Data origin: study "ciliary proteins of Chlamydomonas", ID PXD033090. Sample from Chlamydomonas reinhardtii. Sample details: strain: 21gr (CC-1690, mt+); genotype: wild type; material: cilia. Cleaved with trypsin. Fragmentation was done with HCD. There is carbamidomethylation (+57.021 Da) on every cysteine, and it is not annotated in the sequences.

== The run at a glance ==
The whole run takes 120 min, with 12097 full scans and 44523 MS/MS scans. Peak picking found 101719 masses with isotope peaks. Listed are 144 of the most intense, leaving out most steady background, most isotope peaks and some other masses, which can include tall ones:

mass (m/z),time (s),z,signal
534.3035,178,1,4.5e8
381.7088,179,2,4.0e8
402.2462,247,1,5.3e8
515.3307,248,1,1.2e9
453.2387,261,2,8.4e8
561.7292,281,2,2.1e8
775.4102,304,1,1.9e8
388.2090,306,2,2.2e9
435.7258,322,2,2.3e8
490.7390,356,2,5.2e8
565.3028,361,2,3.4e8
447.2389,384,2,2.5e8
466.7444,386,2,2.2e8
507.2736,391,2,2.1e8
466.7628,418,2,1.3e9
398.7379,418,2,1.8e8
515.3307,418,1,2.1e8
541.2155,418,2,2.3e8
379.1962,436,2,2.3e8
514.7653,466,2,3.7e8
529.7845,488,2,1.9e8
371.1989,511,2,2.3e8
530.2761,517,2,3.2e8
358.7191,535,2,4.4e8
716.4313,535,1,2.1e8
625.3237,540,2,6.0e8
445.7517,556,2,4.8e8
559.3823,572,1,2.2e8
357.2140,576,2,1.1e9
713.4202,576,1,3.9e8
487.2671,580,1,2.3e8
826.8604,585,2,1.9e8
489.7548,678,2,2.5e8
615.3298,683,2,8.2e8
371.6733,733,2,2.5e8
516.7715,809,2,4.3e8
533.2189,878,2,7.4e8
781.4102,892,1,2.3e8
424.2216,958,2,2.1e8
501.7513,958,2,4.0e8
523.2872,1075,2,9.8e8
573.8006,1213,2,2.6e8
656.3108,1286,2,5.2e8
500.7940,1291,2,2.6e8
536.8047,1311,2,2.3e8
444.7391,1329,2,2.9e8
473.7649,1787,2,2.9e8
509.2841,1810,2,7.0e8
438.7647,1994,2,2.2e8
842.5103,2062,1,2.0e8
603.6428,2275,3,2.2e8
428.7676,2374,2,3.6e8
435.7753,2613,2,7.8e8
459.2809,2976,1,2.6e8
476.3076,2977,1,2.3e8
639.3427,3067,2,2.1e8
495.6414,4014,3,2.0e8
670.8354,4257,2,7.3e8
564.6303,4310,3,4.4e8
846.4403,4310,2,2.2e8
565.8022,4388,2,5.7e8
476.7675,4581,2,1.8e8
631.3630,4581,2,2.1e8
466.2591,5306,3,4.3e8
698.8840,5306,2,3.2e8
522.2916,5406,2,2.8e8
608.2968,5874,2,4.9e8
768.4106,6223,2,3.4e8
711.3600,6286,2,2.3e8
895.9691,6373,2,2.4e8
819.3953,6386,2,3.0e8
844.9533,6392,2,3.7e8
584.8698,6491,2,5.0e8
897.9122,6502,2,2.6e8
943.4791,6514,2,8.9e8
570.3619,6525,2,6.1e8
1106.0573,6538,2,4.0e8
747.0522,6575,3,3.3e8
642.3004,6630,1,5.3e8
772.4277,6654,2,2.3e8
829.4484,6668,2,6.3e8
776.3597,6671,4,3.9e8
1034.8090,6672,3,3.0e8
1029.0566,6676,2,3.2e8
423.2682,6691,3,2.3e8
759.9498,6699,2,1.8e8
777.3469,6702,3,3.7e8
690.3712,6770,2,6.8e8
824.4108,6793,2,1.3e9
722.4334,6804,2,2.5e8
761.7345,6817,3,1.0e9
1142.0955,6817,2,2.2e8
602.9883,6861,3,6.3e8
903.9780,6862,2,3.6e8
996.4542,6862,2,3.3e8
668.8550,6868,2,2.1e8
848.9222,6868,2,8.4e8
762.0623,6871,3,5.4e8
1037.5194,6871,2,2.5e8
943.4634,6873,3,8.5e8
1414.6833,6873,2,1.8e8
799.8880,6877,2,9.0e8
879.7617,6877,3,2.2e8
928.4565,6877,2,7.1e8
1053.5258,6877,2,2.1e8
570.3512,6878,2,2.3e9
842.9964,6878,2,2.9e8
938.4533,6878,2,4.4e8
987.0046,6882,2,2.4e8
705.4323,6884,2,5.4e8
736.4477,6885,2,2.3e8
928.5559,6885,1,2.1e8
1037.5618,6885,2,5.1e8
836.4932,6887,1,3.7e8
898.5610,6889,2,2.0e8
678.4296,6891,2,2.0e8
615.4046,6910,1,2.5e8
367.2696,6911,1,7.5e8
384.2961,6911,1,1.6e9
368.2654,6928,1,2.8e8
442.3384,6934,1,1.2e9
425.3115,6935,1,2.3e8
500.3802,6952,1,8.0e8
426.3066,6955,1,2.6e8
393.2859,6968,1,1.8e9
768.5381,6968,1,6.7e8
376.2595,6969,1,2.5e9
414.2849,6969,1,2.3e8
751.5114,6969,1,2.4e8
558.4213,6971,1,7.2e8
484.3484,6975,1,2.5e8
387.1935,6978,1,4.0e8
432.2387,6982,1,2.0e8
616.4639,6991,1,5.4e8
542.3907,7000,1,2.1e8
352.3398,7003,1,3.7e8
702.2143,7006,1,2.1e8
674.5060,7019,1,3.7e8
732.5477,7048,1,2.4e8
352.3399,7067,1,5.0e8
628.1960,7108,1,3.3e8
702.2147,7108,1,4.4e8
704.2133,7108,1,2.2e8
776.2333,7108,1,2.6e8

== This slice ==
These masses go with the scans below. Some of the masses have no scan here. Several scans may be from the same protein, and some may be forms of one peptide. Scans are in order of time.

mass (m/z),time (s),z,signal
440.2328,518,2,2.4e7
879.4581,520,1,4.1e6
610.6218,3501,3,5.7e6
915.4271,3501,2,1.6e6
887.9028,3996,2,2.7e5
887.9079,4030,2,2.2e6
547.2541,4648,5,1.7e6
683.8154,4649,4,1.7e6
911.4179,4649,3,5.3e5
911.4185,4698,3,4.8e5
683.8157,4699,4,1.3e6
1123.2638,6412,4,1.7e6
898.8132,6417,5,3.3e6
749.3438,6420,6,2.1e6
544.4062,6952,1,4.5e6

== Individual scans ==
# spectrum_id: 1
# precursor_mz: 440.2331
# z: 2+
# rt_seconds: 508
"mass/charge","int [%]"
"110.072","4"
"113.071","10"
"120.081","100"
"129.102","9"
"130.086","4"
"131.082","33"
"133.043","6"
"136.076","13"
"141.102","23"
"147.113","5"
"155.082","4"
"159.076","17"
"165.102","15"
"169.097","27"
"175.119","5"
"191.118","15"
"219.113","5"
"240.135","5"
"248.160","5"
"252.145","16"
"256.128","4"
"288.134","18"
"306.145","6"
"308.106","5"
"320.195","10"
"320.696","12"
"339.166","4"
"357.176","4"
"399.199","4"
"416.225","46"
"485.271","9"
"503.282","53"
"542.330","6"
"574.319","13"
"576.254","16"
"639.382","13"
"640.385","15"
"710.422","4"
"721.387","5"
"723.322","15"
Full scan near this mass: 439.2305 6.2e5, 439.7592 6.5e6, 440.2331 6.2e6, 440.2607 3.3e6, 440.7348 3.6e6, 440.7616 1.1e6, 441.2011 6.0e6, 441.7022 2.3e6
Peptide: GTFAPGTTK
Chance of being right: 0.99
Protein: Uncharacterized protein (CHLRE_12g545850v5, A8IY81)
Ions assigned:
- 147.113: y1
- 248.160: y2
- 503.282: y5
- 252.145: y5^2
- 574.319: y6
- 721.387: y7
- 159.076: b2
- 306.145: b3
- 129.102: y1-18
- 130.086: y1-17
- 485.271: y5-18
- 288.134: b3-18
- 131.082: a2
- 141.102: internal-AP-28
- 155.082: internal-PG
- 169.097: internal-AP
- 191.118: internal-FA-28
- 219.113: internal-FA
- 256.128: internal-PGT
- 357.176: internal-PGTT
- 120.081: imm F

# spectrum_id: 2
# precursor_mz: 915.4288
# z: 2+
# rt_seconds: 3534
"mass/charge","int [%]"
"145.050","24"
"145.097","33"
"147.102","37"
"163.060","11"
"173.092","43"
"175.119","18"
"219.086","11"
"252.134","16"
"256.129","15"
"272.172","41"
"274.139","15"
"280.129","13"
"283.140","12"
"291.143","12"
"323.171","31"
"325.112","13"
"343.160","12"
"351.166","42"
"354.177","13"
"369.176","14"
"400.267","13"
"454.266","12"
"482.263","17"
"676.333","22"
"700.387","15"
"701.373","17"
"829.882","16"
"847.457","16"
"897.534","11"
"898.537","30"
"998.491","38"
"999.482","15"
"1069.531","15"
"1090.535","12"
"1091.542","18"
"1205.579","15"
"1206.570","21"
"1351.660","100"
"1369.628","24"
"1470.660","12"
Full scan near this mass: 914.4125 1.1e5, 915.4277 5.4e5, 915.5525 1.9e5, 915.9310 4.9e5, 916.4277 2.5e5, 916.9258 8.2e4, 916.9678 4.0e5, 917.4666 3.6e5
Peptide: TATSTYDNEFWNKPR
Chance of being right: 0.99
Protein: Uncharacterized protein (CHLRE_12g545850v5, A8IY81)
Ions assigned:
- 175.119: y1
- 272.172: y2
- 400.267: y3
- 700.387: y5
- 847.457: y6
- 1090.535: y8
- 1205.579: y9
- 173.092: b2
- 274.139: b3
- 256.129: b3-18
- 343.160: b4-18
- 145.097: a2

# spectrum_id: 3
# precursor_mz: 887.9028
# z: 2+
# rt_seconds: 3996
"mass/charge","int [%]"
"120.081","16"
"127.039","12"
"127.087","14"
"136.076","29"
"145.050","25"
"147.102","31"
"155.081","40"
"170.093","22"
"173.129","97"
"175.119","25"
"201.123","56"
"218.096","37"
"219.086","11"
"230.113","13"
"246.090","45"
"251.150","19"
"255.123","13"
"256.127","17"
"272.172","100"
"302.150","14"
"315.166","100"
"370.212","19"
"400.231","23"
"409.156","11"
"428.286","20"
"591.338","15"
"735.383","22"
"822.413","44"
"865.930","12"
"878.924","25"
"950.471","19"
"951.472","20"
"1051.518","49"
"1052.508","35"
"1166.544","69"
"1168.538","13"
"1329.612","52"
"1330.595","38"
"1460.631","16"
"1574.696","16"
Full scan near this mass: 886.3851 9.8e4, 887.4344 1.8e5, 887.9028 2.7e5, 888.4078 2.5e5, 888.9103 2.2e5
Peptide: TVNMYDTQSSTFQPR
Chance of being right: 0.90
Protein: Uncharacterized protein (CHLRE_12g545850v5, A8IY81)
Ions assigned:
- 175.119: y1
- 272.172: y2
- 400.231: y3
- 735.383: y6
- 822.413: y7
- 950.471: y8
- 1051.518: y9
- 1166.544: y10
- 1329.612: y11
- 1574.696: y13
- 201.123: b2
- 315.166: b3
- 173.129: a2
- 218.096: internal-NM-28
- 230.113: internal-TQ
- 246.090: internal-NM
- 409.156: internal-NMY
- 120.081: imm F
- 136.076: imm Y
- 951.472: y8 13C

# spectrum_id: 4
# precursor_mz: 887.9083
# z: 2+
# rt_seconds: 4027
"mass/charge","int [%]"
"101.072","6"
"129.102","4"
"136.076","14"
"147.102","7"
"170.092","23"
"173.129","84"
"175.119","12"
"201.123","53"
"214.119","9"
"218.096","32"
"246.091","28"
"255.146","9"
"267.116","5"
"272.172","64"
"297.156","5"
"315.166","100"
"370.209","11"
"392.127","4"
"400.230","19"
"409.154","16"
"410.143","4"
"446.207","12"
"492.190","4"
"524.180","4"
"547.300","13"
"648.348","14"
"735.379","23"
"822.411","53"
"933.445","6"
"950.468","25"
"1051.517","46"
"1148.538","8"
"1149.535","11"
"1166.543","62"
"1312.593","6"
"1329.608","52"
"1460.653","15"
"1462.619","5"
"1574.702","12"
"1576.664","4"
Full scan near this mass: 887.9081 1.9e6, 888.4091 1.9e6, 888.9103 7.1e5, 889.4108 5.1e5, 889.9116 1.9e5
Same precursor as scan 3. Recurring here: that scan's y3, y6, y7, y8, y9, y10, y11 and y13.
Peptide: TVNMYDTQSSTFQPR
Chance of being right: 0.99
Protein: Uncharacterized protein (CHLRE_12g545850v5, A8IY81)
Ions assigned:
- 175.119: y1
- 272.172: y2
- 400.230: y3
- 547.300: y4
- 648.348: y5
- 735.379: y6
- 822.411: y7
- 950.468: y8
- 1051.517: y9
- 1166.543: y10
- 1329.608: y11
- 1460.653: y12
- 1574.702: y13
- 201.123: b2
- 315.166: b3
- 446.207: b4
- 255.146: y2-17
- 933.445: y8-17
- 1148.538: y10-18
- 297.156: b3-18
- 173.129: a2
- 214.119: internal-VN
- 218.096: internal-NM-28
- 246.091: internal-NM
- 409.154: internal-NMY
- 524.180: internal-NMYD
- 101.072: imm Q
- 136.076: imm Y
- 1149.535: y10-18 13C

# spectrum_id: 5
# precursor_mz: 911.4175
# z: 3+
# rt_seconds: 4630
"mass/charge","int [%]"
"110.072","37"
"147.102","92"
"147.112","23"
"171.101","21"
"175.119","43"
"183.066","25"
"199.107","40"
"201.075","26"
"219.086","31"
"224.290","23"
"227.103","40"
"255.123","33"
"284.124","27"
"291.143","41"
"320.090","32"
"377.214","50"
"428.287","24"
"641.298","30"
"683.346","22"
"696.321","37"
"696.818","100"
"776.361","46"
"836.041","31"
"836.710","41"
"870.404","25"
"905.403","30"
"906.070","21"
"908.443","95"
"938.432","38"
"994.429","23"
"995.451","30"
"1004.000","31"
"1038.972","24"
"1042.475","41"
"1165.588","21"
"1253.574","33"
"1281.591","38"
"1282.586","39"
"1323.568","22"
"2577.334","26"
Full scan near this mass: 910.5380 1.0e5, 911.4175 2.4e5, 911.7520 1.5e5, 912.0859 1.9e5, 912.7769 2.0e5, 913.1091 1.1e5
Peptide: PEGPFEAEHITDQPAAHEHFDTTR
Chance of being right: 0.90
Protein: Uncharacterized protein (CHLRE_12g545850v5, A8IY81)
Ions assigned:
- 175.119: y1
- 377.214: y3
- 776.361: y6
- 905.403: y7
- 1042.475: y8
- 1281.591: y11
- 641.298: y11^2
- 938.432: y16^2
- 1253.574: y22^2
- 227.103: b2
- 284.124: b3
- 994.429: b9
- 1323.568: b12
- 696.321: y12-18^2
- 696.818: y12-17^2
- 1038.972: b19-17^2
- 199.107: a2
- 110.072: imm H
- 1282.586: y11 13C

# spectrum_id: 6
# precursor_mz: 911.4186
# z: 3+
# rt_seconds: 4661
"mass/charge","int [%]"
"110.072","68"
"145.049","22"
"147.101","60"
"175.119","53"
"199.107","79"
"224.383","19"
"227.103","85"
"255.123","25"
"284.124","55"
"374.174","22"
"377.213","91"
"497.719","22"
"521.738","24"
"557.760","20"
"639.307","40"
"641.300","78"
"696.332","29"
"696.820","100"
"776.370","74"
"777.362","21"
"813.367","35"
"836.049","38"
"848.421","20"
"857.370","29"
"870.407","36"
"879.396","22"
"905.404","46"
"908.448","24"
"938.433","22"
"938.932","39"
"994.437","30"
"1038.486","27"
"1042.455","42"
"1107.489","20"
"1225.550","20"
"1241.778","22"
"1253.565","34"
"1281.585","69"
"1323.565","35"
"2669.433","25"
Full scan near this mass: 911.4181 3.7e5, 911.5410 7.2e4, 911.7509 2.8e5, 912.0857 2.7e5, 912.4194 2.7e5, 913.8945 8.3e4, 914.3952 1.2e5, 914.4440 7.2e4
The same precursor as scan 5. Shared peaks include scan 5's y3, y6, y7, y8, y11, y11^2, y16^2 and y22^2.
Peptide: PEGPFEAEHITDQPAAHEHFDTTR
Chance of being right: 0.99
Protein: Uncharacterized protein (CHLRE_12g545850v5, A8IY81)
Ions assigned:
- 175.119: y1
- 377.213: y3
- 639.307: y5
- 776.370: y6
- 905.404: y7
- 1042.455: y8
- 521.738: y8^2
- 1281.585: y11
- 641.300: y11^2
- 813.367: y14^2
- 938.433: y16^2
- 1038.486: y18^2
- 1253.565: y22^2
- 836.049: y22^3
- 227.103: b2
- 284.124: b3
- 857.370: b8
- 994.437: b9
- 497.719: b9^2
- 1107.489: b10
- 1323.565: b12
- 696.332: y12-18^2
- 696.820: y12-17^2
- 199.107: a2
- 110.072: imm H
- 938.932: y16^2 13C

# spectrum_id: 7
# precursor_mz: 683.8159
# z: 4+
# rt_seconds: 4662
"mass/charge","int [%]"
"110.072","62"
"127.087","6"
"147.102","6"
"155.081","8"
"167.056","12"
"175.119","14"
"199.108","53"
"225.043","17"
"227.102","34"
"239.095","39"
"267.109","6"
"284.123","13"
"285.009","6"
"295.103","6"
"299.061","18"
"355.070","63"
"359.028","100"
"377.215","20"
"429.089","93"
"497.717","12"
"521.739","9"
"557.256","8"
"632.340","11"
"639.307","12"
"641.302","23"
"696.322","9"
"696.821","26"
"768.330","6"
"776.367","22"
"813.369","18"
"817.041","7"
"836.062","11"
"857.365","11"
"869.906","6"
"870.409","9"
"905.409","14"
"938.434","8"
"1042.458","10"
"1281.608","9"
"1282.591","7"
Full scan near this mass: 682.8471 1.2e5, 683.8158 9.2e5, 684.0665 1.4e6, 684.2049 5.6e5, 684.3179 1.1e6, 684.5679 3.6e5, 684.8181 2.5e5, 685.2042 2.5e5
The same neutral mass as scan 6, in a different charge state and at about the same time. Shared peaks include that scan's y6, y7, y8, y8^2, y11, y11^2, y14^2 and y16^2.
Peptide: PEGPFEAEHITDQPAAHEHFDTTR
Chance of being right: 0.99
Protein: Uncharacterized protein (CHLRE_12g545850v5, A8IY81)
Ions assigned:
- 175.119: y1
- 377.215: y3
- 639.307: y5
- 776.367: y6
- 905.409: y7
- 1042.458: y8
- 521.739: y8^2
- 557.256: y9^2
- 1281.608: y11
- 641.302: y11^2
- 813.369: y14^2
- 869.906: y15^2
- 938.434: y16^2
- 817.041: y21^3
- 227.102: b2
- 284.123: b3
- 857.365: b8
- 497.717: b9^2
- 696.322: y12-18^2
- 696.821: y12-17^2
- 199.108: a2
- 127.087: internal-GP-28
- 155.081: internal-GP
- 267.109: internal-EH
- 110.072: imm H
- 870.409: y15^2 13C

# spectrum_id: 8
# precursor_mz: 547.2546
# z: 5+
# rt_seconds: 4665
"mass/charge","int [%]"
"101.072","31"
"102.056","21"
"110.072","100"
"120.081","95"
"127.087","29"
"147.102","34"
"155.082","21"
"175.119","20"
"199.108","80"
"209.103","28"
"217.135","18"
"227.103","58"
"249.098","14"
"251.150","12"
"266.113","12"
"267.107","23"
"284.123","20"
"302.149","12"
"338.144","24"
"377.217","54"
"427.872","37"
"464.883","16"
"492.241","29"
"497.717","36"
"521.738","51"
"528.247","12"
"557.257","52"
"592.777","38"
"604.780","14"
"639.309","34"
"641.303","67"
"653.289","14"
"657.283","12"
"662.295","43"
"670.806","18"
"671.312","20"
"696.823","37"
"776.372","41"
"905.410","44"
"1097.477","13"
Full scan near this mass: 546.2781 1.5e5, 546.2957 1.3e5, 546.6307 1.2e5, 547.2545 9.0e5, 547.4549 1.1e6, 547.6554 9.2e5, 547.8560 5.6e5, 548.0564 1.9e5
The same neutral mass as scan 7, in a different charge state and at about the same time. The peaks in common include scan 7's y1, y3, y5, y6, y7, y8^2, y9^2 and y11^2.
Peptide: PEGPFEAEHITDQPAAHEHFDTTR
Chance of being right: 0.99
Protein: Uncharacterized protein (CHLRE_12g545850v5, A8IY81)
Ions assigned:
- 175.119: y1
- 377.217: y3
- 492.241: y4
- 639.309: y5
- 776.372: y6
- 905.410: y7
- 521.738: y8^2
- 557.257: y9^2
- 592.777: y10^2
- 641.303: y11^2
- 427.872: y11^3
- 227.103: b2
- 284.123: b3
- 528.247: b5
- 657.283: b6
- 497.717: b9^2
- 604.780: b11^2
- 662.295: b12^2
- 696.823: y12-17^2
- 266.113: b3-18
- 653.289: b12-18^2
- 199.108: a2
- 127.087: internal-GP-28
- 155.082: internal-GP
- 209.103: internal-AH
- 249.098: internal-EH-18
- 251.150: internal-HI
- 267.107: internal-EH
- 302.149: internal-GPF
- 338.144: internal-AEH
- 101.072: imm Q
- 102.056: imm E
- 110.072: imm H
- 120.081: imm F

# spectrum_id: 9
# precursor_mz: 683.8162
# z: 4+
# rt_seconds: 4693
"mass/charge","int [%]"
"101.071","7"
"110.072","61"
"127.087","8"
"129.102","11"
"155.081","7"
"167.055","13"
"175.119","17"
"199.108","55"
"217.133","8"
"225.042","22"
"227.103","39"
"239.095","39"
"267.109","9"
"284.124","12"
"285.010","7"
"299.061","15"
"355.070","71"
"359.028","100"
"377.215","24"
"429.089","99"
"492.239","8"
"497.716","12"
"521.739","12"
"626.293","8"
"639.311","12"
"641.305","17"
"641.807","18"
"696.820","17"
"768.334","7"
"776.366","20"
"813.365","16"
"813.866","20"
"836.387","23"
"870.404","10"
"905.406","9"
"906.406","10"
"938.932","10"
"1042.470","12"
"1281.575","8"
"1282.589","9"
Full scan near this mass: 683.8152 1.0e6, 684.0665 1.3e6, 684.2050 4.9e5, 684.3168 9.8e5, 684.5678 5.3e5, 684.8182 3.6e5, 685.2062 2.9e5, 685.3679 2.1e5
The same neutral mass as scan 8, at another charge and at about the same time. The peaks in common include scan 8's y1, y3, y4, y5, y6, y7, y8^2 and y11^2.
Peptide: PEGPFEAEHITDQPAAHEHFDTTR
Chance of being right: 0.99
Protein: Uncharacterized protein (CHLRE_12g545850v5, A8IY81)
Ions assigned:
- 175.119: y1
- 377.215: y3
- 492.239: y4
- 639.311: y5
- 776.366: y6
- 905.406: y7
- 1042.470: y8
- 521.739: y8^2
- 1281.575: y11
- 641.305: y11^2
- 813.365: y14^2
- 227.103: b2
- 284.124: b3
- 497.716: b9^2
- 696.820: y12-17^2
- 199.108: a2
- 101.071: imm Q
- 110.072: imm H
- 641.807: y11^2 13C
- 813.866: y14^2 13C
- 906.406: y7 13C
- 1282.589: y11 13C

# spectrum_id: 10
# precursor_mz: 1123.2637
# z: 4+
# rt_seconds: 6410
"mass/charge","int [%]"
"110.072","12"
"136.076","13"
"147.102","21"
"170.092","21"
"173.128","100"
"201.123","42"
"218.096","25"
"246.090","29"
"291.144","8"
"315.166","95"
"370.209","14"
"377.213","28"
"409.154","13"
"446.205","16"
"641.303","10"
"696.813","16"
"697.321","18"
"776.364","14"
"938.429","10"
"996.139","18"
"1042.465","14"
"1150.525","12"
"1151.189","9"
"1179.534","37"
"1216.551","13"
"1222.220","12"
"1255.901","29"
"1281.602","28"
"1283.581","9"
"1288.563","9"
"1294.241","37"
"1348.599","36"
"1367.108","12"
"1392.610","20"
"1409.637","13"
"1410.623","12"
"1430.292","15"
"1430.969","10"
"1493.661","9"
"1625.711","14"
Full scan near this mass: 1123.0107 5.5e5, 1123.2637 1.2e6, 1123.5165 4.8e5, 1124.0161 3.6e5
Peptide: TVNMYDTQSSTFQPRPEGPFEAEHITDQPAAHEHFDTTR isolated at M+2
Chance of being right: 0.80
Protein: Uncharacterized protein (CHLRE_12g545850v5, A8IY81), if the peptide is right
Ions assigned:
- 377.213: y3
- 776.364: y6
- 1042.465: y8
- 1281.602: y11
- 641.303: y11^2
- 1409.637: y12
- 1625.711: y14
- 938.429: y16^2
- 201.123: b2
- 315.166: b3
- 446.205: b4
- 1392.610: y12-17
- 696.813: y12-17^2
- 1216.551: y21-17^2
- 1367.108: b24-17^2
- 173.128: a2
- 218.096: internal-NM-28
- 246.090: internal-NM
- 409.154: internal-NMY
- 110.072: imm H
- 136.076: imm Y
- 697.321: y12-17^2 13C

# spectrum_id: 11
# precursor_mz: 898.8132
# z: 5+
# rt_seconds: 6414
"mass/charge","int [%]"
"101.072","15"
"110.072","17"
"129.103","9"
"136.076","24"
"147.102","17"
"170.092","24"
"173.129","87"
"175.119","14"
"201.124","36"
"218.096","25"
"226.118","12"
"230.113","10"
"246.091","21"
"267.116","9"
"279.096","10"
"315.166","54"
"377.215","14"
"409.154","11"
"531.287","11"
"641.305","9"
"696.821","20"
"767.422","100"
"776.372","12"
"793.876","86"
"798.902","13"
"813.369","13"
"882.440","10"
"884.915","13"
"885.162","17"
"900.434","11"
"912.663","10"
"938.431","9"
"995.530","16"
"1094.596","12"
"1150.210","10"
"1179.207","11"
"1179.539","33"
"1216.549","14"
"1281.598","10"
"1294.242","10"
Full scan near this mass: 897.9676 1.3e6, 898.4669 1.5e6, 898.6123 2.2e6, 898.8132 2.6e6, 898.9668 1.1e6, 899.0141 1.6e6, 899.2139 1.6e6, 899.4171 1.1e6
Peptide: TVNMYDTQSSTFQPRPEGPFEAEHITDQPAAHEHFDTTR isolated at M+2
Chance of being right: 0.85
Protein: Uncharacterized protein (CHLRE_12g545850v5, A8IY81)
Ions assigned:
- 175.119: y1
- 377.215: y3
- 776.372: y6
- 1281.598: y11
- 641.305: y11^2
- 813.369: y14^2
- 938.431: y16^2
- 1150.210: y30^3
- 1179.207: y31^3
- 201.124: b2
- 315.166: b3
- 696.821: y12-17^2
- 1216.549: y21-17^2
- 173.129: a2
- 218.096: internal-NM-28
- 226.118: internal-QP
- 230.113: internal-TQ
- 246.091: internal-NM
- 279.096: internal-YD
- 409.154: internal-NMY
- 101.072: imm Q
- 110.072: imm H
- 136.076: imm Y
- 1179.539: y31^3 13C

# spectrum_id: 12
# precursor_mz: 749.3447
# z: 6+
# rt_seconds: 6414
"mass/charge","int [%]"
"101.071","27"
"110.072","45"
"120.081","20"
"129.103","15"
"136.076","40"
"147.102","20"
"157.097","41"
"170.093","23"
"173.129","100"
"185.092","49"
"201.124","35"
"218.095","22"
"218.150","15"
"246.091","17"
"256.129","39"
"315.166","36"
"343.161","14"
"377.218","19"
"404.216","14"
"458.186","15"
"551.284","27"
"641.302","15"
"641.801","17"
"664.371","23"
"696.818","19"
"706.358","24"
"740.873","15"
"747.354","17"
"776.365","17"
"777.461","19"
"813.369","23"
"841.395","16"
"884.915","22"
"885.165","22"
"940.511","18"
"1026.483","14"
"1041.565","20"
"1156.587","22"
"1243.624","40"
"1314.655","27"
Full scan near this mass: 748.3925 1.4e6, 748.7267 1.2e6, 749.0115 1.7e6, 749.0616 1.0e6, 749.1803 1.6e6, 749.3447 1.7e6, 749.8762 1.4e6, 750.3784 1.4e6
Peptide: TVNMYDTQSSTFQPRPEGPFEAEHITDQPAAHEHFDTTR isolated at M+3
Chance of being right: 0.45
Other contenders: TVNMYDTQ(+0.98)SSTFQPRPEGPFEAEHITDQPAAHEHFDTTR isolated at M+2 [0.05]; TVNMYDTQSSTFQ(+0.98)PRPEGPFEAEHITDQPAAHEHFDTTR isolated at M+2 [0.05]
The 1 Da shift has two readings: isotope or deamidation.
Protein: Uncharacterized protein (CHLRE_12g545850v5, A8IY81), if the peptide is right
Ions assigned for the leading candidate:
- 377.218: y3
- 776.365: y6
- 641.302: y11^2
- 813.369: y14^2
- 201.124: b2
- 315.166: b3
- 696.818: y12-17^2
- 173.129: a2
- 101.071: imm Q
- 110.072: imm H
- 120.081: imm F
- 136.076: imm Y
- 641.801: y11^2 13C

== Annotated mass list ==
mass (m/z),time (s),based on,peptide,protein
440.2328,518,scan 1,GTFAPGTTK,Uncharacterized protein (A8IY81)
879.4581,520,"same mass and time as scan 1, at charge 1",GTFAPGTTK,Uncharacterized protein (A8IY81)
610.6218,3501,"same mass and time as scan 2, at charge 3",TATSTYDNEFWNKPR,Uncharacterized protein (A8IY81)
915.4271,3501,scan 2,TATSTYDNEFWNKPR,Uncharacterized protein (A8IY81)
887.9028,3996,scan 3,TVNMYDTQSSTFQPR,Uncharacterized protein (A8IY81)
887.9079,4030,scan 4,TVNMYDTQSSTFQPR,Uncharacterized protein (A8IY81)
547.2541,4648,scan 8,PEGPFEAEHITDQPAAHEHFDTTR,Uncharacterized protein (A8IY81)
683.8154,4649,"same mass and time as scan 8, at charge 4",PEGPFEAEHITDQPAAHEHFDTTR,Uncharacterized protein (A8IY81)
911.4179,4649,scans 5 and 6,PEGPFEAEHITDQPAAHEHFDTTR,Uncharacterized protein (A8IY81)
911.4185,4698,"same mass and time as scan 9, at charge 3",PEGPFEAEHITDQPAAHEHFDTTR,Uncharacterized protein (A8IY81)
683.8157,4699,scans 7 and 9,PEGPFEAEHITDQPAAHEHFDTTR,Uncharacterized protein (A8IY81)
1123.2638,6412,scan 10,TVNMYDTQSSTFQPRPEGPFEAEHITDQPAAHEHFDTTR isolated at M+2 (uncertain),"Uncharacterized protein (A8IY81), if the peptide is right"
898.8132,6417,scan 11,TVNMYDTQSSTFQPRPEGPFEAEHITDQPAAHEHFDTTR isolated at M+2,Uncharacterized protein (A8IY81)
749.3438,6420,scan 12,TVNMYDTQSSTFQPRPEGPFEAEHITDQPAAHEHFDTTR isolated at M+3 (only a guess),"Uncharacterized protein (A8IY81), if the peptide is right"
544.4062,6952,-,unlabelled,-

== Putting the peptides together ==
- Scans 1, 2, 3, 4, 5, 6, 7, 8, 9 and 11: 5 peptides of Uncharacterized protein (CHLRE_12g545850v5, A8IY81). These scans cover residues 9-17, 20-58 and 101-115 of its 391 residues. Scans 10 and 12 may belong here too.